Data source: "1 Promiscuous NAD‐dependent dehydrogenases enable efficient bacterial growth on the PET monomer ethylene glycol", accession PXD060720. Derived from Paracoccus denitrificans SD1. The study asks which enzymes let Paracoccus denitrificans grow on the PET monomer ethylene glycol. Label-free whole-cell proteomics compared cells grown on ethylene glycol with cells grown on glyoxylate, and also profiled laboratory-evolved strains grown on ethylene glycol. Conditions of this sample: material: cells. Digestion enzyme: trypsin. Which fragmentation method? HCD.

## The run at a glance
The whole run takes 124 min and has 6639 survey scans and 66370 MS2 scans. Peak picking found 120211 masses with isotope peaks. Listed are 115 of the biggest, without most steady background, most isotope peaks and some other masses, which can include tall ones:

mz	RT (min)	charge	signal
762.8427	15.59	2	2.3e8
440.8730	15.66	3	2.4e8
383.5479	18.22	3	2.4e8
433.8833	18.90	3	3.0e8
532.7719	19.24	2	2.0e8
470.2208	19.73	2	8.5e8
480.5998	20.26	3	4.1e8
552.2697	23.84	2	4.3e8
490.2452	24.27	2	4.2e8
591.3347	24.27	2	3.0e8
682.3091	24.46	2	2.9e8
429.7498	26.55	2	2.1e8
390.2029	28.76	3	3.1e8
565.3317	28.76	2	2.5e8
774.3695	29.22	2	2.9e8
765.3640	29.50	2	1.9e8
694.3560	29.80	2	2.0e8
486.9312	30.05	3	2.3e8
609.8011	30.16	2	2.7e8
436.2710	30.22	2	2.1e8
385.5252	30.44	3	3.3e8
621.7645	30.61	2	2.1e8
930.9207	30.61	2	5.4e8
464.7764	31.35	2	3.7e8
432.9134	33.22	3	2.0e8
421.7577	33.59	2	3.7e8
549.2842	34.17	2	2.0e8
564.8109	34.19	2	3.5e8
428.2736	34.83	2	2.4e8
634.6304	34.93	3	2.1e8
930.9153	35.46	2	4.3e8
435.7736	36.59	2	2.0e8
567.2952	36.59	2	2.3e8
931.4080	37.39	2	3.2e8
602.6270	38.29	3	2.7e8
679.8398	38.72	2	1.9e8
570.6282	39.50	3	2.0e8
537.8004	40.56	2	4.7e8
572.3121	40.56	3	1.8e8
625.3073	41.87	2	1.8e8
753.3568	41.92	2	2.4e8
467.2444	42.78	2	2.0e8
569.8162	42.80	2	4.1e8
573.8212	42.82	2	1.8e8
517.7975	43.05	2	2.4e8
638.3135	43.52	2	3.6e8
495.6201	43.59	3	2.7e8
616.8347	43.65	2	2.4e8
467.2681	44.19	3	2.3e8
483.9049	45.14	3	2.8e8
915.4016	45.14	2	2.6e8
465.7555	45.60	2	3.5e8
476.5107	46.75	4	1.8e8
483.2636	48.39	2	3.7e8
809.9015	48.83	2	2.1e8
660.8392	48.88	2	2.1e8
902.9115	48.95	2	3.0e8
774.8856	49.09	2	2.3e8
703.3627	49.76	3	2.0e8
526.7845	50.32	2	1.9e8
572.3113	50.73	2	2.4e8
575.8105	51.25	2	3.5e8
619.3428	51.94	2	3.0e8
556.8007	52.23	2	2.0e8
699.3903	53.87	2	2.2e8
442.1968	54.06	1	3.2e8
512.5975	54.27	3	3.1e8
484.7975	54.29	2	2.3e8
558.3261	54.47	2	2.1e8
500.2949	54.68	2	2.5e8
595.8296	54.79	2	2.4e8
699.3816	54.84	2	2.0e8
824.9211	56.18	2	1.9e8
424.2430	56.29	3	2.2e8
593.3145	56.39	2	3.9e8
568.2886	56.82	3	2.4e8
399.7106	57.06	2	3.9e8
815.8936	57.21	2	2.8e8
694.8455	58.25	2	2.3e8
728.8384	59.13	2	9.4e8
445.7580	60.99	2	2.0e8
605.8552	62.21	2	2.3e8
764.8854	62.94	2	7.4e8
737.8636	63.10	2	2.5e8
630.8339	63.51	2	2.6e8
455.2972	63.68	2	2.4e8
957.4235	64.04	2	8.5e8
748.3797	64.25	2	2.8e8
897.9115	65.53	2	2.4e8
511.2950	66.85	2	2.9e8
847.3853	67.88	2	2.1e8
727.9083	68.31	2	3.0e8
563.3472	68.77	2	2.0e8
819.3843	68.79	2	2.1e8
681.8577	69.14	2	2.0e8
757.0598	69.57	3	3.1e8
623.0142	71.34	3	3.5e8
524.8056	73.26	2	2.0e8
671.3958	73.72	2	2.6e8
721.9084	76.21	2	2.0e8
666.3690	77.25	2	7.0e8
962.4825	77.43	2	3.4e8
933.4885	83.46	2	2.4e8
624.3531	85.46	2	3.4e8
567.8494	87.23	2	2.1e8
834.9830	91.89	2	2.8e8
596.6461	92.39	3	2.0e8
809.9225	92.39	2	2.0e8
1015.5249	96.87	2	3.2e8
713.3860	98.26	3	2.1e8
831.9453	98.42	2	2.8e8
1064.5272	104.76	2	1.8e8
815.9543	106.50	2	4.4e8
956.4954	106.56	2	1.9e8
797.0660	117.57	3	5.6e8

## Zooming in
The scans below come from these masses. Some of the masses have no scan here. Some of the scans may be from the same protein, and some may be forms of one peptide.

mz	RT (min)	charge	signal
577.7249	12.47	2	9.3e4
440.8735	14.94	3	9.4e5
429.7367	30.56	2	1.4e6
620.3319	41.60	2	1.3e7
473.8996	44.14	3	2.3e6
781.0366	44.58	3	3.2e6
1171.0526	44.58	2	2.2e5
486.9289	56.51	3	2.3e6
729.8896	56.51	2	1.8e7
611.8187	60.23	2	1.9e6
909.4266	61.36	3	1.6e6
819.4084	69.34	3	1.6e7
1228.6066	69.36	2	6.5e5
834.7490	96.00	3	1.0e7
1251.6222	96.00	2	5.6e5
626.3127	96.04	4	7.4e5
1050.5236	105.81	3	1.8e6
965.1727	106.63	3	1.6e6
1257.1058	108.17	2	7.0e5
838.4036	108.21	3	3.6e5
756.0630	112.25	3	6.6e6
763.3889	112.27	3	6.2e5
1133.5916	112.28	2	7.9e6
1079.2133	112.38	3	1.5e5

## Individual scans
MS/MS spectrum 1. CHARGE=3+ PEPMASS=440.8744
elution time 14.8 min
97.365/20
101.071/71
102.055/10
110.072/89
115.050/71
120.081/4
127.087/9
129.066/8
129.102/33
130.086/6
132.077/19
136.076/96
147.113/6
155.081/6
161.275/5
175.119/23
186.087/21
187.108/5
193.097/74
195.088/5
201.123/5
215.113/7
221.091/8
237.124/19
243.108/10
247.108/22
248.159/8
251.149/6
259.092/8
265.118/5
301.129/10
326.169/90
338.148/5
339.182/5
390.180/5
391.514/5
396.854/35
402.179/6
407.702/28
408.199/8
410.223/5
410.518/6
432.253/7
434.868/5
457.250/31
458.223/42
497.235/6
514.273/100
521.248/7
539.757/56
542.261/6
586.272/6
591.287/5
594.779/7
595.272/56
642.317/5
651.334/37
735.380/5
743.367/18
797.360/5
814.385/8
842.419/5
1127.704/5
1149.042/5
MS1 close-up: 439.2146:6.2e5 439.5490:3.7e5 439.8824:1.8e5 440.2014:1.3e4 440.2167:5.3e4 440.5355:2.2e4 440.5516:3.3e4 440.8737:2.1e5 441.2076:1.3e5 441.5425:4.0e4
Interpreted peaks:
175.119,y1 +R
457.250,y4 +PGQ
514.273,y5 +G
651.334,y6 +H
326.169,y6^2
814.385,y7 +Y
407.702,y7^2
458.223,y8^2 +T
539.757,y9^2 +Y
115.050,b2 +GG
243.108,b3 +Q
797.360,y7-NH3
594.779,y10-H2O^2
595.272,y10-NH3^2
215.113,a3
434.868,p-H2O^3
127.087,int. GP-CO
155.081,int. GP
186.087,int. GQ
195.088,int. HG
237.124,int. YT-CO
247.108,int. YT-H2O
265.118,int. YT
301.129,int. YH
402.179,int. TYH
101.071,Q immonium
110.072,H immonium
136.076,Y immonium
Proposed peptide: GGQYTYHGPGQR
Probability: 99%
Source protein: Octanoyltransferase (lipB, A1B3D5)

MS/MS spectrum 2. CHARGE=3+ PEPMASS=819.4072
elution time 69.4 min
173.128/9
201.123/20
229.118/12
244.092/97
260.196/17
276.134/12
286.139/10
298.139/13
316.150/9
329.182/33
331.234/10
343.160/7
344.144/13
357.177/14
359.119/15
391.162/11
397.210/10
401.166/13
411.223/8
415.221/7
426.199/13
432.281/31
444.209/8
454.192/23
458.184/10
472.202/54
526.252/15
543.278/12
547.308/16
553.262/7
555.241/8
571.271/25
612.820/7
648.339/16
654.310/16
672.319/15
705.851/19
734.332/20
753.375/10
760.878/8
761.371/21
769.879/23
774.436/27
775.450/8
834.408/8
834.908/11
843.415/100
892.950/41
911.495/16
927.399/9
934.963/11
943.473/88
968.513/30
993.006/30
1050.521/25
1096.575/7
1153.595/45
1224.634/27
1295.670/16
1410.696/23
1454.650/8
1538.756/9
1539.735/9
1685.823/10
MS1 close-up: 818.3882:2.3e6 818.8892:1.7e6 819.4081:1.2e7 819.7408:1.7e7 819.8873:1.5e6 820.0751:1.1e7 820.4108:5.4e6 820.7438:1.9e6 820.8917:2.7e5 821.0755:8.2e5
Interpreted peaks:
260.196,y2 +LK
331.234,y3 +A
432.281,y4 +T
547.308,y5 +D
774.436,y8 +GAV
911.495,y9 +H
968.513,y10 +G
1096.575,y11 +Q
1153.595,y12 +G
1224.634,y13 +A
612.820,y13^2
1295.670,y14 +A
648.339,y14^2
1410.696,y15 +D
705.851,y15^2
1538.756,y16 +Q
769.879,y16^2
1685.823,y17 +F
843.415,y17^2
892.950,y18^2 +V
943.473,y19^2 +T
993.006,y20^2 +V
1050.521,y21^2 +D
244.092,b3 +AGD
357.177,b4 +L
472.202,b5 +D
571.271,b6 +V
672.319,b7 +T
760.878,y16-H2O^2
761.371,y16-NH3^2
834.408,y17-H2O^2
834.908,y17-NH3^2
934.963,y19-NH3^2
454.192,b5-H2O
553.262,b6-H2O
654.310,b7-H2O
753.375,b8-H2O
329.182,a4
444.209,a5
543.278,a6
173.128,int. VT-CO
201.123,int. VT
229.118,int. DL
276.134,int. FQ
286.139,int. GDL
298.139,int. DVT-H2O
316.150,int. DVT
343.160,int. GAVD
344.144,int. DLD
391.162,int. FQD
401.166,int. GDLD
415.221,int. DVTV
Proposed peptide: AGDLDVTVFQDAAGQGHGAVDTALK
Probability: 99%
Source protein: Monosaccharide ABC transporter substrate-binding protein, CUT2 family (Pden_1684, A1B2N7)

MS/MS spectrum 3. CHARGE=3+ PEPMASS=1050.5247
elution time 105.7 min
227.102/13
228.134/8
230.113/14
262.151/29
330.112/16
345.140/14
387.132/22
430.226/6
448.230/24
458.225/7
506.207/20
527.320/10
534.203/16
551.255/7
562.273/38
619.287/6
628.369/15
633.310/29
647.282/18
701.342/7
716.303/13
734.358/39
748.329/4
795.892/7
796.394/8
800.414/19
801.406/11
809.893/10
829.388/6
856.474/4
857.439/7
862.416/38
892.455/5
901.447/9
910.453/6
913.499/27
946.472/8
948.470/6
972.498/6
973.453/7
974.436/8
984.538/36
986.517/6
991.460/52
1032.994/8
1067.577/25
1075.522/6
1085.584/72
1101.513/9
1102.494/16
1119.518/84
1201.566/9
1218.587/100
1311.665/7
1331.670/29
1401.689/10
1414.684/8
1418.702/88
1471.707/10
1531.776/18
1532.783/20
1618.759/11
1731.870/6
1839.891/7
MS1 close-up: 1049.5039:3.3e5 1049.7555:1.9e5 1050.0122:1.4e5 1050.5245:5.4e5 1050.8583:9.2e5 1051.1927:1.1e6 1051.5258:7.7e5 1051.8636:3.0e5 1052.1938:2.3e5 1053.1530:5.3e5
Interpreted peaks:
262.151,y2 +SR
448.230,y3 +W
562.273,y4 +N
633.310,y5 +A
734.358,y6 +T
862.416,y7 +Q
991.460,y8 +E
1119.518,y9 +Q
1218.587,y10 +V
1331.670,y11 +I
1418.702,y12 +S
1531.776,y13 +I
1032.994,y18^2
230.113,b2 +TQ
345.140,b3 +D
458.225,b4 +I
701.342,b6 +KD
800.414,b7 +V
913.499,b8 +L
984.538,b9 +A
1085.584,b10 +T
1414.684,b13 +PEC
1471.707,b14 +G
809.893,b15^2 +F
1731.870,b16 +I
973.453,y8-H2O
974.436,y8-NH3
1101.513,y9-H2O
1102.494,y9-NH3
551.255,y9-H2O^2
1201.566,y10-NH3
1067.577,b10-H2O
430.226,a4
227.102,int. PE
228.134,int. VQ
330.112,int. PEC
387.132,int. PECG
534.203,int. PECGF
647.282,int. PECGFI
1532.783,y13 iso1
Proposed peptide: TQDIKDVLATPECGFISIVQEQTANWSR
Probability: 90%
Source protein: Monosaccharide ABC transporter substrate-binding protein, CUT2 family (Pden_1684, A1B2N7)

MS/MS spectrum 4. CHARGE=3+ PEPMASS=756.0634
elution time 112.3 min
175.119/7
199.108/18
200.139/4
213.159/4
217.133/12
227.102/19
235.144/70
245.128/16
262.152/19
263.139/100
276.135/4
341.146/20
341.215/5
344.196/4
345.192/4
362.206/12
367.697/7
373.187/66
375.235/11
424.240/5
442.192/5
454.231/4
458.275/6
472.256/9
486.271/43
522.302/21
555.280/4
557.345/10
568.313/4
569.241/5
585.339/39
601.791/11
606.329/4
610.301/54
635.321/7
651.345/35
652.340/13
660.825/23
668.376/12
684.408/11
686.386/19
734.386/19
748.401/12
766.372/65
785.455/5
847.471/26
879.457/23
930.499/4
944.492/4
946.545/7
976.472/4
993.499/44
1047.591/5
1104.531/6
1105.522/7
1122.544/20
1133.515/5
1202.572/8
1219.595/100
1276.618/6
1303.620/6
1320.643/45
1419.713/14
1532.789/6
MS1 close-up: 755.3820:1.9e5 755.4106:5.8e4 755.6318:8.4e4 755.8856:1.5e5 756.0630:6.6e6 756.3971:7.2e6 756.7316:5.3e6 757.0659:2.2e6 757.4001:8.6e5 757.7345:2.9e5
Interpreted peaks:
175.119,y1 +R
262.152,y2 +S
375.235,y3 +L
522.302,y4 +F
651.345,y5 +E
766.372,y6 +D
879.457,y7 +L
993.499,y8 +N
1122.544,y9 +E
1219.595,y10 +P
610.301,y10^2
1320.643,y11 +T
660.825,y11^2
1419.713,y12 +V
1532.789,y13 +L
263.139,b2 +VY
362.206,b3 +V
606.329,b5 +PF
734.386,b6 +Q
847.471,b7 +L
946.545,b8 +V
1047.591,b9 +T
976.472,y8-NH3
1104.531,y9-H2O
1105.522,y9-NH3
1202.572,y10-NH3
601.791,y10-NH3^2
1303.620,y11-NH3
245.128,b2-H2O
344.196,b3-H2O
235.144,a2
199.108,int. TP
213.159,int. LV
227.102,int. PE
276.135,int. FQ
341.146,int. PEN
341.215,int. QLV
373.187,int. PFQ
442.192,int. TPEN
454.231,int. PENL
472.256,int. VPFQ
486.271,int. PFQL
585.339,int. PFQLV
686.386,int. PFQLVT
Proposed peptide: VYVPFQLVTPENLDEFLSR
Probability: 99%
Source protein: Monosaccharide ABC transporter substrate-binding protein, CUT2 family (Pden_1684, A1B2N7)

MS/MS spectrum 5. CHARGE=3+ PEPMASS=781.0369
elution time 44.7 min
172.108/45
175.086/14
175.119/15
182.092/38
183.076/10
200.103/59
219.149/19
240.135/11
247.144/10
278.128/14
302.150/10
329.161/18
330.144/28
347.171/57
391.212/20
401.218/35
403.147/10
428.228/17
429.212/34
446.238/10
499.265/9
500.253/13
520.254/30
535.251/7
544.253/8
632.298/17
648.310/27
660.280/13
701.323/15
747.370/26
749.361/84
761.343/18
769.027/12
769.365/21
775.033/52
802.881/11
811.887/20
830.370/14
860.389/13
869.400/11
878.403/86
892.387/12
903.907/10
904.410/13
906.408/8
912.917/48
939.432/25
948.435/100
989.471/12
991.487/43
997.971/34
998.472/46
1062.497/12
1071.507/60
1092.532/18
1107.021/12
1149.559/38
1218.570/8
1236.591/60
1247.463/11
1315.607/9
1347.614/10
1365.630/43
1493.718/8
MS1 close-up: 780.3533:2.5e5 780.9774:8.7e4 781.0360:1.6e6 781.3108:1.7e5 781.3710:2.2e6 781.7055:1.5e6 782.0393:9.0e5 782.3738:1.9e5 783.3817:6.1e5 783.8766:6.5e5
Interpreted peaks:
175.119,y1 +R
278.128,y2 +C
391.212,y3 +I
520.254,y4 +E
648.310,y5 +Q
749.361,y6 +T
878.403,y7 +E
991.487,y8 +L
1092.532,y9 +T
1149.559,y10 +G
1236.591,y11 +S
1365.630,y12 +E
1493.718,y13 +K
747.370,y13^2
811.887,y14^2 +E
869.400,y15^2 +D
912.917,y16^2 +S
948.435,y17^2 +A
997.971,y18^2 +V
1071.507,y19^2 +F
1107.021,y20^2 +A
200.103,b2 +QA
347.171,b3 +F
446.238,b4 +V
860.389,y7-H2O
1218.570,y11-H2O
1347.614,y12-H2O
802.881,y14-H2O^2
903.907,y16-H2O^2
904.410,y16-NH3^2
939.432,y17-H2O^2
1062.497,y19-H2O^2
182.092,b2-H2O
183.076,b2-NH3
329.161,b3-H2O
330.144,b3-NH3
428.228,b4-H2O
429.212,b4-NH3
499.265,b5-H2O
500.253,b5-NH3
701.323,b7-H2O
830.370,b8-H2O
544.253,b10-H2O^2
172.108,a2
775.033,p-H2O^3
219.149,int. FV-CO
247.144,int. FV
403.147,int. ASDE
998.472,y18^2 iso1
Proposed peptide: QAFVASDEKESGTLETQEICR
Probability: 90%
Source protein: Monosaccharide ABC transporter substrate-binding protein, CUT2 family (Pden_1684, A1B2N7)

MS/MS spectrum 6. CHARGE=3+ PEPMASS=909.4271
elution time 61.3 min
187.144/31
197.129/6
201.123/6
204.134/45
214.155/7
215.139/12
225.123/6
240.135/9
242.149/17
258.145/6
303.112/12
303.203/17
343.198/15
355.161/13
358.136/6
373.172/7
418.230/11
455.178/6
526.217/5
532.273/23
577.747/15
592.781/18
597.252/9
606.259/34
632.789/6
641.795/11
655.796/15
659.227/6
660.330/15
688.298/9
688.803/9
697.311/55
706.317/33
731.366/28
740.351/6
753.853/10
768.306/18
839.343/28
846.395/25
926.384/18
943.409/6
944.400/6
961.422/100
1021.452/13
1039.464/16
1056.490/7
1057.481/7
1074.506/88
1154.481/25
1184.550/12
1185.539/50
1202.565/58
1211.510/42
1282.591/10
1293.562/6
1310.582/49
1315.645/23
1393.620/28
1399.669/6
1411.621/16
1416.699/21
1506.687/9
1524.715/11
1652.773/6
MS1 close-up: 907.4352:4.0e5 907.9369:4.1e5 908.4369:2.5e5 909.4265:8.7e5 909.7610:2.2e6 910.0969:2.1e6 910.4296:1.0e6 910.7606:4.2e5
Interpreted peaks:
204.134,y2 +GK
303.203,y3 +V
418.230,y4 +D
532.273,y5 +N
660.330,y6 +Q
731.366,y7 +A
846.395,y8 +D
961.422,y9 +D
1074.506,y10 +I
1202.565,y11 +Q
1315.645,y12 +I
1416.699,y13 +T
303.112,b3 +NGM
768.306,b7
839.343,b8 +A
926.384,b9 +S
1039.464,b10 +L
1154.481,b11 +D
577.747,b11^2
1211.510,b12 +G
606.259,b12^2
1310.582,b13 +V
655.796,b13^2
1411.621,b14 +T
706.317,b14^2
1524.715,b15 +I
1652.773,b16 +Q
943.409,y9-H2O
944.400,y9-NH3
1056.490,y10-H2O
1057.481,y10-NH3
1184.550,y11-H2O
1185.539,y11-NH3
592.781,y11-H2O^2
1399.669,y13-NH3
455.178,b9-NH3^2
1021.452,b10-H2O
597.252,b12-H2O^2
1293.562,b13-NH3
1393.620,b14-H2O
697.311,b14-H2O^2
1506.687,b15-H2O
753.853,b15-H2O^2
1282.591,a13
187.144,int. TI-CO
197.129,int. TI-H2O
201.123,int. SL
214.155,int. IQ-CO
215.139,int. TI
240.135,int. GVT-H2O
242.149,int. IQ
258.145,int. GVT
343.198,int. TIQ
358.136,int. QND
373.172,int. SLDG
Proposed peptide: NGMQEHAASLDGVTIQIDDAQNDVGK
Probability: 99%
Source protein: Monosaccharide ABC transporter substrate-binding protein, CUT2 family (Pden_1684, A1B2N7)

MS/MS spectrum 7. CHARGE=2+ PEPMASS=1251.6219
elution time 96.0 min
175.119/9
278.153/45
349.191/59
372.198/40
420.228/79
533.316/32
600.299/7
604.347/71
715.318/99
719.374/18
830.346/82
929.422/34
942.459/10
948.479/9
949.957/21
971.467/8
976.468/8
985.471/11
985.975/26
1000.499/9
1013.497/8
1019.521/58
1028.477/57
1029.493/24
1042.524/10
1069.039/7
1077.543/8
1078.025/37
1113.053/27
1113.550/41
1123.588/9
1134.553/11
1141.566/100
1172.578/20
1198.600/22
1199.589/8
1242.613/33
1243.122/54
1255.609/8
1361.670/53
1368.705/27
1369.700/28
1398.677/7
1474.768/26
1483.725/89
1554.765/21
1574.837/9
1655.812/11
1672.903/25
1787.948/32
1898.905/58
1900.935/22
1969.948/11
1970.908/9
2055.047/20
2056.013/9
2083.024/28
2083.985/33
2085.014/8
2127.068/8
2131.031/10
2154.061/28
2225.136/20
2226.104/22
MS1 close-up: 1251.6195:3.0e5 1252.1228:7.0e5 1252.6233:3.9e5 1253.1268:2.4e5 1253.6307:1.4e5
Interpreted peaks:
278.153,y2 +MK
349.191,y3 +A
420.228,y4 +A
533.316,y5 +L
604.347,y6 +A
719.374,y7 +D
948.479,y9 +TQ
1019.521,y10 +A
1134.553,y11 +D
1361.670,y14 +GGI
1474.768,y15 +I
1672.903,y17 +VV
1787.948,y18 +D
2131.031,y21 +PMD
1172.578,y23^2 +GR
372.198,b4
600.299,b6 +PM
715.318,b7 +D
830.346,b8 +D
929.422,b9 +V
1028.477,b10 +V
1141.566,b11 +I
1198.600,b12 +G
1255.609,b13 +G
1368.705,b14 +I
1483.725,b15 +D
1554.765,b16 +A
1655.812,b17 +T
1898.905,b19 +QD
949.957,b19^2
1969.948,b20 +A
985.471,b20^2
2083.024,b21 +L
2154.061,b22 +A
1077.543,b22^2
1113.053,b23^2 +A
1199.589,y24-NH3^2
976.468,b20-H2O^2
1242.613,p-H2O^2
1243.122,p-NH3^2
985.975,b20^2 iso1
1113.550,b23^2 iso1
1369.700,b14 iso1
Proposed peptide: SAGRPMDDVVIGGIDATQDALAAMK
Probability: 99%
Source protein: Monosaccharide ABC transporter substrate-binding protein, CUT2 family (Pden_1684, A1B2N7)

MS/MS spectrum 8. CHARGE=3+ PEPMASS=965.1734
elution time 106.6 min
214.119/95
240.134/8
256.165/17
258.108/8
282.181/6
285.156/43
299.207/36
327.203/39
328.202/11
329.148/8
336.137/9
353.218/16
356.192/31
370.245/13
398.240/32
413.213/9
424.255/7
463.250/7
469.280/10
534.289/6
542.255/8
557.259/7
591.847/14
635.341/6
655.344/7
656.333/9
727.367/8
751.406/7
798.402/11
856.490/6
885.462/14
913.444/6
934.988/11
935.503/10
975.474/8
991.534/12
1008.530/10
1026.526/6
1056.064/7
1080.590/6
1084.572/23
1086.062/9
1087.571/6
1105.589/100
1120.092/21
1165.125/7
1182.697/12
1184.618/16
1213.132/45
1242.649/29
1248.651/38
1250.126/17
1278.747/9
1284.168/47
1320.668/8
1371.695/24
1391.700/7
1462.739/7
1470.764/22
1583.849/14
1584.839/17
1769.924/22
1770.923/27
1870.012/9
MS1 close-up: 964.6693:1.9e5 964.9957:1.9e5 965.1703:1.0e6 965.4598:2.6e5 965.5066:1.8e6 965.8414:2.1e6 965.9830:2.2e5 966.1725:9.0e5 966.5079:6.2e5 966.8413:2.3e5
Interpreted peaks:
463.250,y5
534.289,y6 +A
635.341,y7 +T
798.402,y8 +Y
1008.530,y10 +PL
1105.589,y11 +P
1242.649,y12 +H
1371.695,y13 +E
1470.764,y14 +V
1583.849,y15 +L
1769.924,y16 +W
885.462,y16^2
934.988,y17^2 +V
991.534,y18^2 +L
1056.064,y19^2 +E
1084.572,y20^2 +G
1120.092,y21^2 +A
1184.618,y22^2 +E
1213.132,y23^2 +G
1248.651,y24^2 +A
1284.168,y25^2 +A
214.119,b3 +AAA
327.203,b4 +I
398.240,b5 +A
469.280,b6 +A
655.344,b8 +GE
1087.571,y11-H2O
727.367,y14-NH3^2
1770.923,b18-H2O
299.207,a4
370.245,a5
256.165,int. AAI
258.108,int. AGE
329.148,int. AAGE
1584.839,y15 iso1
Proposed peptide: AAAIAAGEAGELVWLVEHPPLYTAGTSAK
Probability: 99%
Source protein: Octanoyltransferase (lipB, A1B3D5)

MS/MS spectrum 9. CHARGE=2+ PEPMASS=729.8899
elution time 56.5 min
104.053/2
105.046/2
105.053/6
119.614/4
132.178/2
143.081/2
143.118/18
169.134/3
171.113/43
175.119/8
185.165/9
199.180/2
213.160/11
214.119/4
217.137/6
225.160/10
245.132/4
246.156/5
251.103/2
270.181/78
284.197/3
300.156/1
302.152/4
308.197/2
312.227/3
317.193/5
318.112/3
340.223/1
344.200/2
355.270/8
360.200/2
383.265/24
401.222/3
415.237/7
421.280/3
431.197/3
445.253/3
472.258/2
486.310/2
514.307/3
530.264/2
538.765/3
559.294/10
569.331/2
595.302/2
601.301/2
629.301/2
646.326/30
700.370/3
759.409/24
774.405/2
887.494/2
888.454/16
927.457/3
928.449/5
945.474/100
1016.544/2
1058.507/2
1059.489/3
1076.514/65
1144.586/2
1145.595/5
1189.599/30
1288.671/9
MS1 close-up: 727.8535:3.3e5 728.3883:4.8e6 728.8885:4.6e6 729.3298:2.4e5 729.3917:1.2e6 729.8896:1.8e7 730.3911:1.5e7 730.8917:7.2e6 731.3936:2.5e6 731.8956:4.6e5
Interpreted peaks:
175.119,y1 +R
246.156,y2 +A
317.193,y3 +A
445.253,y4 +Q
559.294,y5 +N
646.326,y6 +S
759.409,y7 +L
888.454,y8 +E
945.474,y9 +G
1076.514,y10 +M
538.765,y10^2
1189.599,y11 +L
595.302,y11^2
1288.671,y12 +V
171.113,b2 +AV
270.181,b3 +V
383.265,b4 +L
514.307,b5 +M
700.370,b7 +GE
629.301,y6-NH3
927.457,y9-H2O
928.449,y9-NH3
1058.507,y10-H2O
1059.489,y10-NH3
143.118,a2
355.270,a4
486.310,a5
143.081,int. AA
185.165,int. VL-CO
213.160,int. VL
217.137,int. LM-CO
245.132,int. LM
300.156,int. GEL
302.152,int. LMG
312.227,int. VVL
318.112,int. MGE
344.200,int. VLM
401.222,int. VLMG
431.197,int. LMGE
104.053,M immonium
Proposed peptide: AVVLMGELSNQAAR
Probability: 99%
Source protein: Monosaccharide ABC transporter substrate-binding protein, CUT2 family (Pden_1684, A1B2N7)

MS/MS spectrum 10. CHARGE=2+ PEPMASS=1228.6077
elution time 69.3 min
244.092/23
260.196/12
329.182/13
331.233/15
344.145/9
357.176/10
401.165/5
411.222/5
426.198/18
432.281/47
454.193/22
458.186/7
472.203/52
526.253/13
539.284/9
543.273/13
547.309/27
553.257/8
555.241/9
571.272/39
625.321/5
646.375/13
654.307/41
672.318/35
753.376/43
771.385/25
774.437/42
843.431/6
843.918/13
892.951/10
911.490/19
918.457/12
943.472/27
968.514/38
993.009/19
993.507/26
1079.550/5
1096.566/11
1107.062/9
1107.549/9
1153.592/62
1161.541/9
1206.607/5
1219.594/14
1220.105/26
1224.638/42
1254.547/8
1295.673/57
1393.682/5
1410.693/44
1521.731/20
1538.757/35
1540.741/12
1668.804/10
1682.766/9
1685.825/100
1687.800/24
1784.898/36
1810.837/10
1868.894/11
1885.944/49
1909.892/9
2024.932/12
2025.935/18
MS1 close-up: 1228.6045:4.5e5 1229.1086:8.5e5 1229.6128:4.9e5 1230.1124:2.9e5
The same neutral mass as scan 2, at another charge and at about the same time. Recurring here: scan 2's y13, y14, y15, y16, y17, y18^2, y19^2 and y20^2.
Interpreted peaks:
260.196,y2 +LK
331.233,y3 +A
432.281,y4 +T
547.309,y5 +D
646.375,y6 +V
774.437,y8 +GA
911.490,y9 +H
968.514,y10 +G
1096.566,y11 +Q
1153.592,y12 +G
1224.638,y13 +A
1295.673,y14 +A
1410.693,y15 +D
1538.757,y16 +Q
1685.825,y17 +F
1784.898,y18 +V
892.951,y18^2
1885.944,y19 +T
943.472,y19^2
993.009,y20^2 +V
1107.062,y22^2 +LD
244.092,b3 +AGD
357.176,b4 +L
472.203,b5 +D
571.272,b6 +V
672.318,b7 +T
771.385,b8 +V
918.457,b9 +F
1161.541,b11 +QD
1682.766,b17
1810.837,b19 +GA
1909.892,b20 +V
2024.932,b21 +D
1079.550,y11-NH3
1206.607,y13-H2O
1393.682,y15-NH3
1521.731,y16-NH3
1668.804,y17-NH3
1868.894,y19-NH3
454.193,b5-H2O
553.257,b6-H2O
654.307,b7-H2O
753.376,b8-H2O
329.182,a4
543.273,a6
1219.594,p-H2O^2
1220.105,p-NH3^2
344.145,int. DLD
401.165,int. GDLD
993.507,y20^2 iso1
2025.935,b21 iso1
Proposed peptide: AGDLDVTVFQDAAGQGHGAVDTALK
Probability: 99%
Source protein: Monosaccharide ABC transporter substrate-binding protein, CUT2 family (Pden_1684, A1B2N7)

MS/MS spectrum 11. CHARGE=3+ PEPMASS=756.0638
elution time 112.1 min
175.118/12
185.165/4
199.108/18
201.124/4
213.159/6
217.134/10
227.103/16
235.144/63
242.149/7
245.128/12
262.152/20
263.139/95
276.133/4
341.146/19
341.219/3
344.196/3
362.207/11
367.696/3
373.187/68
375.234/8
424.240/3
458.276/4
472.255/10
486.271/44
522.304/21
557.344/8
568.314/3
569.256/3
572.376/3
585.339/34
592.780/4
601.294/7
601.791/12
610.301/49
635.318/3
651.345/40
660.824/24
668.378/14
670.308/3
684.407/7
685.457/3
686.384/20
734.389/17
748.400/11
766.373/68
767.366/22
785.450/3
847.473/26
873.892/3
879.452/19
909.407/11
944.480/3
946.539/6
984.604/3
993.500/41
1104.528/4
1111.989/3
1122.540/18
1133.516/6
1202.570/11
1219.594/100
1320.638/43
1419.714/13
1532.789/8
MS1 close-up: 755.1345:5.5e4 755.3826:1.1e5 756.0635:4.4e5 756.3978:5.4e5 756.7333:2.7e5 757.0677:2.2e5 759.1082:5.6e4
The same precursor as scan 4 and at about the same time. Shared peaks include that scan's y8, y9, y10, y10^2, y11, y11^2, y12 and y13.
Interpreted peaks:
175.118,y1 +R
262.152,y2 +S
375.234,y3 +L
522.304,y4 +F
651.345,y5 +E
766.373,y6 +D
879.452,y7 +L
993.500,y8 +N
1122.540,y9 +E
1219.594,y10 +P
610.301,y10^2
1320.638,y11 +T
660.824,y11^2
1419.714,y12 +V
1532.789,y13 +L
263.139,b2 +VY
362.207,b3 +V
734.389,b6 +PFQ
847.473,b7 +L
946.539,b8 +V
1104.528,y9-H2O
1202.570,y10-NH3
601.294,y10-H2O^2
601.791,y10-NH3^2
944.480,y16-NH3^2
245.128,b2-H2O
344.196,b3-H2O
235.144,a2
185.165,int. LV-CO
199.108,int. TP
201.124,int. VT
213.159,int. LV
227.103,int. PE
242.149,int. QL
276.133,int. FQ
341.146,int. PEN
341.219,int. QLV
373.187,int. PFQ
472.255,int. VPFQ
486.271,int. PFQL
569.256,int. PENLD
585.339,int. PFQLV
686.384,int. PFQLVT
Proposed peptide: VYVPFQLVTPENLDEFLSR
Probability: 99%
Source protein: Monosaccharide ABC transporter substrate-binding protein, CUT2 family (Pden_1684, A1B2N7)

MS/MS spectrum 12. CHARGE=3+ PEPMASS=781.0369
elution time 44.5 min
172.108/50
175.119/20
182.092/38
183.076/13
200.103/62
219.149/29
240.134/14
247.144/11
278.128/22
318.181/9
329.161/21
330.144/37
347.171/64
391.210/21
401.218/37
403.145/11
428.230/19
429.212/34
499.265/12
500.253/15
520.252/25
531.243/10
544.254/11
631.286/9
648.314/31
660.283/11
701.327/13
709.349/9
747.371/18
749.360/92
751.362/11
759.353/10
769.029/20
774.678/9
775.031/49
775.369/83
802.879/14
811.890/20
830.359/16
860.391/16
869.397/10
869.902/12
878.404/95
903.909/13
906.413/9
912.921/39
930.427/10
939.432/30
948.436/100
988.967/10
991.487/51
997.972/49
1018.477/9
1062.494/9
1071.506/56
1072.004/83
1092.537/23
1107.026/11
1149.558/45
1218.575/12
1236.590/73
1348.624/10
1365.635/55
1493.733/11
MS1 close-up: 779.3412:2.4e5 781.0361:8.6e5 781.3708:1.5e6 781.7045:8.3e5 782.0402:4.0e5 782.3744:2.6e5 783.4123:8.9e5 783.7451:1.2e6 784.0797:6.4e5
Same precursor as scan 5 and at about the same time. The peaks in common include that scan's y13^2, y14^2, y15^2, y16^2, y17^2, y18^2, y19^2 and y20^2.
Interpreted peaks:
175.119,y1 +R
278.128,y2 +C
391.210,y3 +I
520.252,y4 +E
648.314,y5 +Q
749.360,y6 +T
878.404,y7 +E
991.487,y8 +L
1092.537,y9 +T
1149.558,y10 +G
1236.590,y11 +S
1365.635,y12 +E
1493.733,y13 +K
747.371,y13^2
811.890,y14^2 +E
869.397,y15^2 +D
912.921,y16^2 +S
948.436,y17^2 +A
997.972,y18^2 +V
1071.506,y19^2 +F
1107.026,y20^2 +A
200.103,b2 +QA
347.171,b3 +F
631.286,y5-NH3
860.391,y7-H2O
1218.575,y11-H2O
1348.624,y12-NH3
802.879,y14-H2O^2
903.909,y16-H2O^2
939.432,y17-H2O^2
988.967,y18-H2O^2
1062.494,y19-H2O^2
182.092,b2-H2O
183.076,b2-NH3
329.161,b3-H2O
330.144,b3-NH3
428.230,b4-H2O
429.212,b4-NH3
499.265,b5-H2O
500.253,b5-NH3
701.327,b7-H2O
830.359,b8-H2O
544.254,b10-H2O^2
172.108,a2
775.031,p-H2O^3
775.369,p-NH3^3
219.149,int. FV-CO
247.144,int. FV
318.181,int. AFV
403.145,int. ASDE
869.902,y15^2 iso1
1072.004,y19^2 iso1
Proposed peptide: QAFVASDEKESGTLETQEICR
Probability: 90%
Source protein: Monosaccharide ABC transporter substrate-binding protein, CUT2 family (Pden_1684, A1B2N7)

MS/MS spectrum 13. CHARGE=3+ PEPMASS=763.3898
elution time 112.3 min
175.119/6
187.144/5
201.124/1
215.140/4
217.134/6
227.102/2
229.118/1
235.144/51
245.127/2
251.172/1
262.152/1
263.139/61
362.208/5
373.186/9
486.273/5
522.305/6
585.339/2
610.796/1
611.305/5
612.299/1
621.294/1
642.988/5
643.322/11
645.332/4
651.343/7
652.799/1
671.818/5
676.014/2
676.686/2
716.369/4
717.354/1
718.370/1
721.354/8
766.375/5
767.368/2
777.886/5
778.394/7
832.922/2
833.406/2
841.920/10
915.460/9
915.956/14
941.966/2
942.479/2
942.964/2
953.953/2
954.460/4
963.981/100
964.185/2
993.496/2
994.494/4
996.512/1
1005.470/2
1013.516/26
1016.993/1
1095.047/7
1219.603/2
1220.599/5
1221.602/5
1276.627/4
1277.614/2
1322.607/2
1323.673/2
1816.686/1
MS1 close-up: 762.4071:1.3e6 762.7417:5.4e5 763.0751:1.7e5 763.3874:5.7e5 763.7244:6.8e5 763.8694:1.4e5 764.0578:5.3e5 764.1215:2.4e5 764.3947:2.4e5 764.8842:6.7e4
Compared with scan 11, the neutral mass is about 21.98 Da heavier. Recurring here: that scan's b2, b3, y1, y2, y4, y5, y6 and y8. Moved by the same mass, divided by the ion's charge: that scan's y10^2 to 621.294, y11^2 to 671.818.
Interpreted peaks:
175.119,y1 +R
262.152,y2 +S
522.305,y4 +FL
651.343,y5 +E
766.375,y6 +D
993.496,y8 +NL
621.294,y10^2 +PE(na)
671.818,y11^2 +T
721.354,y12^2 +V
777.886,y13^2 +L
841.920,y14^2 +Q
915.460,y15^2 +F
963.981,y16^2 +P
642.988,y16^3
1013.516,y17^2 +V
676.014,y17^3
1095.047,y18^2 +Y
263.139,b2 +VY
362.208,b3 +V
832.922,y14-H2O^2
833.406,y14-NH3^2
245.127,b2-H2O
716.369,b6-H2O
717.354,b6-NH3
235.144,a2
201.124,int. VT
229.118,int. LD
373.186,int. PFQ
486.273,int. PFQL
585.339,int. PFQLV
778.394,y13^2 iso1
915.956,y15^2 iso1
Proposed peptide: VYVPFQLVTPENLDEFLSR and a sodium ion in place of a proton (+21.982 Da), position not fixed by the fragments
Probability: 90%
Source protein: Monosaccharide ABC transporter substrate-binding protein, CUT2 family (Pden_1684, A1B2N7)

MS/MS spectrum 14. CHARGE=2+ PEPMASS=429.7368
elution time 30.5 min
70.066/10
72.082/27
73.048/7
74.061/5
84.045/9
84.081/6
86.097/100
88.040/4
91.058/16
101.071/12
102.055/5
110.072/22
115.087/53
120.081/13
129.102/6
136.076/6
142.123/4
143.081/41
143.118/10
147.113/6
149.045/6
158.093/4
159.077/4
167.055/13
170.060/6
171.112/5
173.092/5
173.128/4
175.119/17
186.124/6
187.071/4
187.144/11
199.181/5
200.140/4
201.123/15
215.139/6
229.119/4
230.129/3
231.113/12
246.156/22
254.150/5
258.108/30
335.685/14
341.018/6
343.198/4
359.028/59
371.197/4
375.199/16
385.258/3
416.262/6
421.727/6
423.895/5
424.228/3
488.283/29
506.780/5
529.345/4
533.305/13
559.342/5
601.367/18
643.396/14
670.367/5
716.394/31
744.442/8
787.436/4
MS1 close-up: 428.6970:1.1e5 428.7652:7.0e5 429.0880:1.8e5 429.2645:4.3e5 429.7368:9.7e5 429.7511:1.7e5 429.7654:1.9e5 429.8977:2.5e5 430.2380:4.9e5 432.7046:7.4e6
Interpreted peaks:
175.119,y1 +R
246.156,y2 +A
375.199,y3 +E
488.283,y4 +L
601.367,y5 +L
716.394,y6 +D
787.436,y7 +A
143.081,b2 +AA
258.108,b3 +D
158.093,y1-NH3
115.087,a2
159.077,int. AD-CO
187.071,int. AD
201.123,int. DL-CO
229.119,int. DL
84.045,E-H2O immonium
86.097,L/I immonium
88.040,D immonium
102.055,E immonium
Proposed peptide: AADLLEAR
Probability: 99%
Source protein: Octanoyltransferase (lipB, A1B3D5)

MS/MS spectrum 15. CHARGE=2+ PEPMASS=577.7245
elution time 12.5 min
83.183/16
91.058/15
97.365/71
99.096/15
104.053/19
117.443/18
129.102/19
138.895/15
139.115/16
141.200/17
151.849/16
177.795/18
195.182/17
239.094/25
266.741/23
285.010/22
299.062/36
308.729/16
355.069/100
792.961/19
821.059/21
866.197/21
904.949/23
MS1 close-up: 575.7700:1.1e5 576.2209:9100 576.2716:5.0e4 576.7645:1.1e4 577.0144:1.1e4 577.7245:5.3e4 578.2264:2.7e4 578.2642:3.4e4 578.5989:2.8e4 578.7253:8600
Interpreted peaks: none
Proposed peptide: no confident match

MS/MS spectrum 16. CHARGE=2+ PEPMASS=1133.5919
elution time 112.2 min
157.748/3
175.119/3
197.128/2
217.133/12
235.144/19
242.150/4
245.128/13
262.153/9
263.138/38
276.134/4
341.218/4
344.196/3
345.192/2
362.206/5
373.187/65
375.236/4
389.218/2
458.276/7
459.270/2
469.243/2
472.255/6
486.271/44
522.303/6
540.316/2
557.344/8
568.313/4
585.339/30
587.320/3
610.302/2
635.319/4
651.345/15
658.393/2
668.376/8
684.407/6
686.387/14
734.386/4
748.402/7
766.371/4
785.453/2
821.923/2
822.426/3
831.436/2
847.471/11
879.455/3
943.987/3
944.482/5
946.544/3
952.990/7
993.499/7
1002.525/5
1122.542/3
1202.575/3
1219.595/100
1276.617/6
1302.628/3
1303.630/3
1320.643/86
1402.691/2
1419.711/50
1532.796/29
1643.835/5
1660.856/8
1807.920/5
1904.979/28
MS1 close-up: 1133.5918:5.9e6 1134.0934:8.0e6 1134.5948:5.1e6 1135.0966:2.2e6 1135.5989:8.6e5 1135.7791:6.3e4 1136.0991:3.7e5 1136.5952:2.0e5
Same neutral mass as scan 11, at another charge and at about the same time. Recurring here: that scan's y7, y8, y9, y10, y10^2, y11, y12 and y13.
Interpreted peaks:
175.119,y1 +R
262.153,y2 +S
375.236,y3 +L
522.303,y4 +F
651.345,y5 +E
766.371,y6 +D
879.455,y7 +L
993.499,y8 +N
1122.542,y9 +E
1219.595,y10 +P
610.302,y10^2
1320.643,y11 +T
1419.711,y12 +V
1532.796,y13 +L
1660.856,y14 +Q
1807.920,y15 +F
1904.979,y16 +P
952.990,y16^2
1002.525,y17^2 +V
263.138,b2 +VY
362.206,b3 +V
734.386,b6 +PFQ
847.471,b7 +L
946.544,b8 +V
1202.575,y10-NH3
1302.628,y11-H2O
1402.691,y12-NH3
1643.835,y14-NH3
821.923,y14-H2O^2
943.987,y16-H2O^2
944.482,y16-NH3^2
245.128,b2-H2O
344.196,b3-H2O
235.144,a2
197.128,int. VP
242.150,int. QL
276.134,int. FQ
341.218,int. QLV
373.187,int. PFQ
389.218,int. FQL
472.255,int. VPFQ
486.271,int. PFQL
585.339,int. PFQLV
686.387,int. PFQLVT
822.426,y14-H2O^2 iso1
1303.630,y11-H2O iso1
Proposed peptide: VYVPFQLVTPENLDEFLSR
Probability: 99%
Source protein: Monosaccharide ABC transporter substrate-binding protein, CUT2 family (Pden_1684, A1B2N7)

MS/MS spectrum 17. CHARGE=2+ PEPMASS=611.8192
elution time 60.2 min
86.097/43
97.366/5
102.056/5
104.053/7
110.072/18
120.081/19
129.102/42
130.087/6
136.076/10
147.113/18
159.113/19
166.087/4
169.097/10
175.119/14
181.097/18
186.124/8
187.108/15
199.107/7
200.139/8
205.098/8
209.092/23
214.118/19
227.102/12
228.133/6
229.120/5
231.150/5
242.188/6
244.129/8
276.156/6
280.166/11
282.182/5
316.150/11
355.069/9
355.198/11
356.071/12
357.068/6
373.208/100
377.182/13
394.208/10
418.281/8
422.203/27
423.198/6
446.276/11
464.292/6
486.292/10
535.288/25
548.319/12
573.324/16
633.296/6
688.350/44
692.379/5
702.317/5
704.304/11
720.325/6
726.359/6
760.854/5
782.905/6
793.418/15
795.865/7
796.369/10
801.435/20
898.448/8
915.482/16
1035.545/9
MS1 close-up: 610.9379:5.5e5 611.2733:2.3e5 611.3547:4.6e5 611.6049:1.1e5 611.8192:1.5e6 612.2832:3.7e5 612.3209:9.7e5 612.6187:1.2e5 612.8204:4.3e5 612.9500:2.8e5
Interpreted peaks:
147.113,y1 +K
276.156,y2 +E
373.208,y3 +P
486.292,y4 +L
573.324,y5 +S
688.350,y6 +D
801.435,y7 +L
915.482,y8 +N
209.092,b2 +(pyro)-QP
422.203,b4 +VN
535.288,b5 +L
129.102,y1-H2O
130.087,y1-NH3
355.198,y3-H2O
898.448,y8-NH3
720.325,b7-NH3
181.097,a2
280.166,a3
394.208,a4
186.124,int. VN-CO
199.107,int. PE-CO
200.139,int. NL-CO
214.118,int. VN
227.102,int. PE
228.133,int. NL
229.120,int. LD
316.150,int. LDS
86.097,L/I immonium
102.056,E immonium
Proposed peptide: (pyro)-QPVNLDSLPEK
Probability: 99%
Source protein: Monosaccharide ABC transporter substrate-binding protein, CUT2 family (Pden_1684, A1B2N7)

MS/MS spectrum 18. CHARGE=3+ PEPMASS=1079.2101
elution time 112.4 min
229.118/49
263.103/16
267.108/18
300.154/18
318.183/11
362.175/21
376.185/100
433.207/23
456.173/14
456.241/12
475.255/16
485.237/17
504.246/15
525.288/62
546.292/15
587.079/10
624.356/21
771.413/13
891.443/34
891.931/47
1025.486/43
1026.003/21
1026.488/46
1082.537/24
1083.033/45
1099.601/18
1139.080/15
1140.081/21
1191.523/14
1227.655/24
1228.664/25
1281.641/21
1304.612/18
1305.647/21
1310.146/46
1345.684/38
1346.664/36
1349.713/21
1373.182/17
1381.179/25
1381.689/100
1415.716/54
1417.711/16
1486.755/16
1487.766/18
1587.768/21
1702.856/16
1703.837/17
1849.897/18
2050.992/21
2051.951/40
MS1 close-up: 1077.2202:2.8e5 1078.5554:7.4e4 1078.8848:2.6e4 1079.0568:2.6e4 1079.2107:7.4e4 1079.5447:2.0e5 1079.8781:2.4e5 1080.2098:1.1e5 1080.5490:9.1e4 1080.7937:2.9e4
Interpreted peaks:
525.288,y4
624.356,y5 +V
1099.601,y9
1227.655,y11 +GA
1415.716,y13 +GM
1486.755,y14 +A
1849.897,y17 +FDT
2050.992,y19 +SN
1026.003,y19^2
1082.537,y20^2 +L
1139.080,y21^2 +L
1281.641,y24^2 +GDI
1310.146,y25^2 +G
1345.684,y26^2 +A
1381.179,y27^2 +A
229.118,b2 +LD
376.185,b3 +F
475.255,b4 +V
546.292,b5 +A
263.103,int. DF
318.183,int. FVA
433.207,int. DFVA
1083.033,y20^2 iso1
1228.664,y11 iso1
1487.766,y14 iso1
Proposed peptide: LDFVAAGGDILLSNFDTAGMGATNLFVHNVR
Probability: 99%
Source protein: Uncharacterized protein (Pden_2401, A1B4P5)

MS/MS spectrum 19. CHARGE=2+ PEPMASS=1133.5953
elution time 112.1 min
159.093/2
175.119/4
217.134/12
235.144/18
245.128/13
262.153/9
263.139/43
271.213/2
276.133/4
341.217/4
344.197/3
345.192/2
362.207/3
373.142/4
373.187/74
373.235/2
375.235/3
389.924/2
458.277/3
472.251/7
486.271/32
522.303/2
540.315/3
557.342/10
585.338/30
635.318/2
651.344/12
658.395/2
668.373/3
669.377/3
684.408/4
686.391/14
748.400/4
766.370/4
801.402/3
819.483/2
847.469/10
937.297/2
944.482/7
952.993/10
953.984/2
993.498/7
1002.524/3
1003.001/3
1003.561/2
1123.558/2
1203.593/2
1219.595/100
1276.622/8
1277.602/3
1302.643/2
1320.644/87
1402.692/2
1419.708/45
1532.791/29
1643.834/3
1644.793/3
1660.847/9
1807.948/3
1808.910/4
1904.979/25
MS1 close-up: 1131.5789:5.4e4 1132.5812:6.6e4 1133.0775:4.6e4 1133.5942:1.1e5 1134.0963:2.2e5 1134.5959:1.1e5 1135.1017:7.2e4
The same neutral mass as scan 11, at another charge and at about the same time. Shared peaks include scan 11's y4, y5, y6, y8, y10, y11, y12 and y13.
Interpreted peaks:
175.119,y1 +R
262.153,y2 +S
375.235,y3 +L
522.303,y4 +F
651.344,y5 +E
766.370,y6 +D
993.498,y8 +NL
1219.595,y10 +PE
1320.644,y11 +T
1419.708,y12 +V
1532.791,y13 +L
1660.847,y14 +Q
1904.979,y16 +PF
952.993,y16^2
1002.524,y17^2 +V
263.139,b2 +VY
362.207,b3 +V
847.469,b7
1302.643,y11-H2O
1402.692,y12-NH3
1643.834,y14-NH3
944.482,y16-NH3^2
245.128,b2-H2O
344.197,b3-H2O
235.144,a2
276.133,int. FQ
341.217,int. QLV
373.187,int. PFQ
486.271,int. PFQL
585.338,int. PFQLV
686.391,int. PFQLVT
Proposed peptide: VYVPFQLVTPENLDEFLSR
Probability: 99%
Source protein: Monosaccharide ABC transporter substrate-binding protein, CUT2 family (Pden_1684, A1B2N7)

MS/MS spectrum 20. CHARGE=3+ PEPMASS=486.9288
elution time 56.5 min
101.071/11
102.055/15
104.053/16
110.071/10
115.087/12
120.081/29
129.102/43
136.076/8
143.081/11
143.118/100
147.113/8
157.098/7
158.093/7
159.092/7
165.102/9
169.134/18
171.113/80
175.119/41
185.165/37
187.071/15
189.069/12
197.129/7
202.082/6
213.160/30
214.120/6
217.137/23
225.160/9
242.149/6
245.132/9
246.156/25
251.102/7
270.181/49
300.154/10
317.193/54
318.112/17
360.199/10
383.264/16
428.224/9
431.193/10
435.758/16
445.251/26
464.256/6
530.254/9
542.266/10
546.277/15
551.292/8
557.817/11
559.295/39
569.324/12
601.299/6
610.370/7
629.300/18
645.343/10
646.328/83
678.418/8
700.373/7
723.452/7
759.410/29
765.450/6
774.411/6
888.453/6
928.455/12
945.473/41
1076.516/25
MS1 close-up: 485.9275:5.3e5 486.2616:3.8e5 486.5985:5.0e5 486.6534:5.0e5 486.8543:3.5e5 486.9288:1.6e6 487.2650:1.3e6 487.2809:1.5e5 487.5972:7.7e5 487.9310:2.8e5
The same neutral mass as scan 9, in a different charge state and at about the same time. The peaks in common include that scan's y3, y4, y5, y6, y7, y8, y9 and y10.
Interpreted peaks:
175.119,y1 +R
246.156,y2 +A
317.193,y3 +A
445.251,y4 +Q
559.295,y5 +N
646.328,y6 +S
759.410,y7 +L
888.453,y8 +E
945.473,y9 +G
1076.516,y10 +M
171.113,b2 +AV
270.181,b3 +V
383.264,b4 +L
700.373,b7 +MGE
158.093,y1-NH3
428.224,y4-NH3
542.266,y5-NH3
629.300,y6-NH3
928.455,y9-NH3
143.118,a2
115.087,int. AA-CO
143.081,int. AA
185.165,int. VL-CO
187.071,int. GE
189.069,int. MG
202.082,int. SN
213.160,int. VL
217.137,int. LM-CO
245.132,int. LM
300.154,int. GEL
318.112,int. MGE
431.193,int. LMGE
101.071,Q immonium
102.055,E immonium
104.053,M immonium
Proposed peptide: AVVLMGELSNQAAR
Probability: 99%
Source protein: Monosaccharide ABC transporter substrate-binding protein, CUT2 family (Pden_1684, A1B2N7)

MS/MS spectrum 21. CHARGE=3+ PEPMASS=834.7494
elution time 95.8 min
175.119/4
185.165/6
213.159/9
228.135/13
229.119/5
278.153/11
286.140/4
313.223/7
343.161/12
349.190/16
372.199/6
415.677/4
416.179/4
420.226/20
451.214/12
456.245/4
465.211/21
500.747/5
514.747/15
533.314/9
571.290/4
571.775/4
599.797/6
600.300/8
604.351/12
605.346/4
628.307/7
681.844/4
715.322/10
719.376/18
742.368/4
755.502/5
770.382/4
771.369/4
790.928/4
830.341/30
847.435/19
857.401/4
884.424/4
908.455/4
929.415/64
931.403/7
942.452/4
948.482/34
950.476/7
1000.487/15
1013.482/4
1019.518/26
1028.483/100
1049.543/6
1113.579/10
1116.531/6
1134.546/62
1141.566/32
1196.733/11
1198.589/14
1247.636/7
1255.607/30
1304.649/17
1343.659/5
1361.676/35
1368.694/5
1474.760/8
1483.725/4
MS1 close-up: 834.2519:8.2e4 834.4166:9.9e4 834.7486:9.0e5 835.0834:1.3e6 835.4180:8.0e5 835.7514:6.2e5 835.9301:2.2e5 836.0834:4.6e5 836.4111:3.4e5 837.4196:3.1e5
Same neutral mass as scan 7, in a different charge state and at about the same time. The peaks in common include scan 7's y5, y6, y7, y9, y10, y11, y14 and y15.
Interpreted peaks:
278.153,y2 +MK
349.190,y3 +A
420.226,y4 +A
533.314,y5 +L
604.351,y6 +A
719.376,y7 +D
847.435,y8 +Q
948.482,y9 +T
1019.518,y10 +A
1134.546,y11 +D
1247.636,y12 +I
1304.649,y13 +G
1361.676,y14 +G
1474.760,y15 +I
372.199,b4
715.322,b7 +PMD
830.341,b8 +D
415.677,b8^2
929.415,b9 +V
465.211,b9^2
1028.483,b10 +V
514.747,b10^2
1141.566,b11 +I
571.290,b11^2
1198.589,b12 +G
599.797,b12^2
1255.607,b13 +G
628.307,b13^2
1368.694,b14 +I
1483.725,b15 +D
742.368,b15^2
1116.531,y11-H2O
1343.659,y14-H2O
1000.487,a10
1113.579,a11
185.165,int. VI-CO
213.159,int. VI
228.135,int. IGG
229.119,int. ID
286.140,int. GID
343.161,int. GGID
416.179,int. DATQ
600.300,b12^2 iso1
Proposed peptide: SAGRPMDDVVIGGIDATQDALAAMK
Probability: 99%
Source protein: Monosaccharide ABC transporter substrate-binding protein, CUT2 family (Pden_1684, A1B2N7)

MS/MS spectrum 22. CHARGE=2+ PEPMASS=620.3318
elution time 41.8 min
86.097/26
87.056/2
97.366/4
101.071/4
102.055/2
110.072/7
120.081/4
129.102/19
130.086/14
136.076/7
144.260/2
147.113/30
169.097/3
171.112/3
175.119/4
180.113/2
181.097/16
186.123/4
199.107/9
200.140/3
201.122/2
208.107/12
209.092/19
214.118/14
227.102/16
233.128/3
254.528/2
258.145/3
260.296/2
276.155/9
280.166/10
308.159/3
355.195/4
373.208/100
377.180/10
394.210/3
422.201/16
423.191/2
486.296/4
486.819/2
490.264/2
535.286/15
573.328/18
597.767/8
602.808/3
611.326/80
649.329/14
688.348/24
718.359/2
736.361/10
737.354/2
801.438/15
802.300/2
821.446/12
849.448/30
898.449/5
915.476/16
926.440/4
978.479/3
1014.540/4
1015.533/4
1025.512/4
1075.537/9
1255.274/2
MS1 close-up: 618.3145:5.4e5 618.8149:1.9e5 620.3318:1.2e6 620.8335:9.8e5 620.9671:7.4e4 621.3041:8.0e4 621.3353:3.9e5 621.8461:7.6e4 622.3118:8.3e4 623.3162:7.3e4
Relative to scan 17, the neutral mass is about 17.03 Da heavier. The peaks in common include scan 17's y1, y2, y3, y4, y5, y6, y7 and y8.
Interpreted peaks:
147.113,y1 +K
276.155,y2 +E
373.208,y3 +P
486.296,y4 +L
573.328,y5 +S
688.348,y6 +D
801.438,y7 +L
915.476,y8 +N
1014.540,y9 +V
129.102,y1-H2O
130.086,y1-NH3
258.145,y2-H2O
355.195,y3-H2O
898.449,y8-NH3
208.107,b2-H2O
209.092,b2-NH3
308.159,b3-NH3
422.201,b4-NH3
535.286,b5-NH3
649.329,b6-H2O
736.361,b7-H2O
737.354,b7-NH3
849.448,b8-H2O
1075.537,b10-H2O
101.071,a1
611.326,p-H2O^2
186.123,int. VN-CO
199.107,int. PE-CO
201.122,int. SL
214.118,int. VN
227.102,int. PE
86.097,L/I immonium
87.056,N immonium
102.055,E immonium
Proposed peptide: QPVNLDSLPEK
Probability: 99%
Source protein: Monosaccharide ABC transporter substrate-binding protein, CUT2 family (Pden_1684, A1B2N7)

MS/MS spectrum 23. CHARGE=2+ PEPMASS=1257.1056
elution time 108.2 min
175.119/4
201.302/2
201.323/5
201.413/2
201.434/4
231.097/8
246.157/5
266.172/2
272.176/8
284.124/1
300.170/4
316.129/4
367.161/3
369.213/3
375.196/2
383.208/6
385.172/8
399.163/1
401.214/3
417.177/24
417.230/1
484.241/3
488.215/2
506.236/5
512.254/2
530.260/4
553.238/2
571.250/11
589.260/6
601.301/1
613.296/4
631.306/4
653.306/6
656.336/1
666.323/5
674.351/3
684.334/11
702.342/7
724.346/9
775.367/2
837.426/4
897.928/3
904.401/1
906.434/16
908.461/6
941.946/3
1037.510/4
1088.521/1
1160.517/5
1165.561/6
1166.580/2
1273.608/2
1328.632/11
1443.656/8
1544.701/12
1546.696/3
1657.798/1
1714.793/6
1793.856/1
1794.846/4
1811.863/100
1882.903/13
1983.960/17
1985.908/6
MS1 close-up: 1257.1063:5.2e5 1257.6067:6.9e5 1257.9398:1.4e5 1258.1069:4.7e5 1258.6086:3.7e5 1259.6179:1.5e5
Interpreted peaks:
175.119,y1 +R
246.157,y2 +A
375.196,y3 +E
506.236,y4 +M
653.306,y5 +F
724.346,y6 +A
837.426,y7 +L
908.461,y8 +A
1037.510,y9 +E
1165.561,y10 +Q
1328.632,y11 +Y
1443.656,y12 +D
1544.701,y13 +T
1657.798,y14 +L
1714.793,y15 +G
1811.863,y16 +P
906.434,y16^2
1882.903,y17 +A
941.946,y17^2
1983.960,y18 +T
231.097,b2 +TE
417.177,b3 +W
530.260,b4 +I
631.306,b5 +T
702.342,b6 +A
1793.856,y16-H2O
1794.846,y16-NH3
897.928,y16-NH3^2
399.163,b3-H2O
512.254,b4-H2O
613.296,b5-H2O
684.334,b6-H2O
674.351,a6
272.176,int. WI-CO
300.170,int. WI
316.129,int. EW
369.213,int. PGLT
484.241,int. PGLTD
Proposed peptide: TEWITAPGLTDYQEALAFMEAR
Probability: 99%
Source protein: Octanoyltransferase (lipB, A1B3D5)

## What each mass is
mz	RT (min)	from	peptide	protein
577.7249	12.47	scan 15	unknown	-
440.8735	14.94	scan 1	GGQYTYHGPGQR	lipB
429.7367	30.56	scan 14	AADLLEAR	lipB
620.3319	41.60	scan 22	QPVNLDSLPEK	Monosaccharide ABC transporter substrate-binding protein, CUT2 family (A1B2N7)
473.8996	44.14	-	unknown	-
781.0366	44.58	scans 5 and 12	QAFVASDEKESGTLETQEICR	Monosaccharide ABC transporter substrate-binding protein, CUT2 family (A1B2N7)
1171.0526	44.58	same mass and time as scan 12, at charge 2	QAFVASDEKESGTLETQEICR	Monosaccharide ABC transporter substrate-binding protein, CUT2 family (A1B2N7)
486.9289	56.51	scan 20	AVVLMGELSNQAAR	Monosaccharide ABC transporter substrate-binding protein, CUT2 family (A1B2N7)
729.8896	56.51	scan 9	AVVLMGELSNQAAR	Monosaccharide ABC transporter substrate-binding protein, CUT2 family (A1B2N7)
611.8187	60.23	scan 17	(pyro)-QPVNLDSLPEK	Monosaccharide ABC transporter substrate-binding protein, CUT2 family (A1B2N7)
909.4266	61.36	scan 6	NGMQEHAASLDGVTIQIDDAQNDVGK	Monosaccharide ABC transporter substrate-binding protein, CUT2 family (A1B2N7)
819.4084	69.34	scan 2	AGDLDVTVFQDAAGQGHGAVDTALK	Monosaccharide ABC transporter substrate-binding protein, CUT2 family (A1B2N7)
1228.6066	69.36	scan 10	AGDLDVTVFQDAAGQGHGAVDTALK	Monosaccharide ABC transporter substrate-binding protein, CUT2 family (A1B2N7)
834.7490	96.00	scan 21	SAGRPMDDVVIGGIDATQDALAAMK	Monosaccharide ABC transporter substrate-binding protein, CUT2 family (A1B2N7)
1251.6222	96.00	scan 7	SAGRPMDDVVIGGIDATQDALAAMK	Monosaccharide ABC transporter substrate-binding protein, CUT2 family (A1B2N7)
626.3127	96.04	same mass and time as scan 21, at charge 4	SAGRPMDDVVIGGIDATQDALAAMK	Monosaccharide ABC transporter substrate-binding protein, CUT2 family (A1B2N7)
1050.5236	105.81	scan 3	TQDIKDVLATPECGFISIVQEQTANWSR	Monosaccharide ABC transporter substrate-binding protein, CUT2 family (A1B2N7)
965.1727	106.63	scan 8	AAAIAAGEAGELVWLVEHPPLYTAGTSAK	lipB
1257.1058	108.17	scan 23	TEWITAPGLTDYQEALAFMEAR	lipB
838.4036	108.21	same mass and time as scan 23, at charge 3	TEWITAPGLTDYQEALAFMEAR	lipB
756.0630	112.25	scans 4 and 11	VYVPFQLVTPENLDEFLSR	Monosaccharide ABC transporter substrate-binding protein, CUT2 family (A1B2N7)
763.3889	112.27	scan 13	VYVPFQLVTPENLDEFLSR and a sodium ion in place of a proton (+21.982 Da), position not fixed by the fragments	Monosaccharide ABC transporter substrate-binding protein, CUT2 family (A1B2N7)
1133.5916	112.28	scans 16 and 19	VYVPFQLVTPENLDEFLSR	Monosaccharide ABC transporter substrate-binding protein, CUT2 family (A1B2N7)
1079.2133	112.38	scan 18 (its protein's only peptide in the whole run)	LDFVAAGGDILLSNFDTAGMGATNLFVHNVR	Uncharacterized protein (A1B4P5) (rests on one peptide)

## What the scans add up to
- Scans 1, 8, 14 and 23: 4 peptides of Octanoyltransferase (lipB, A1B3D5). These scans cover residues 2-60 and 69-80 of its 218 residues.
- Scans 2, 3, 4, 5, 6, 7, 9, 10, 11, 12, 13, 16, 17, 19, 20, 21 and 22: 8 peptides of Monosaccharide ABC transporter substrate-binding protein, CUT2 family (Pden_1684, A1B2N7). These scans cover residues 40-65, 111-142, 154-167, 170-197, 234-283 and 294-312 of its 313 residues.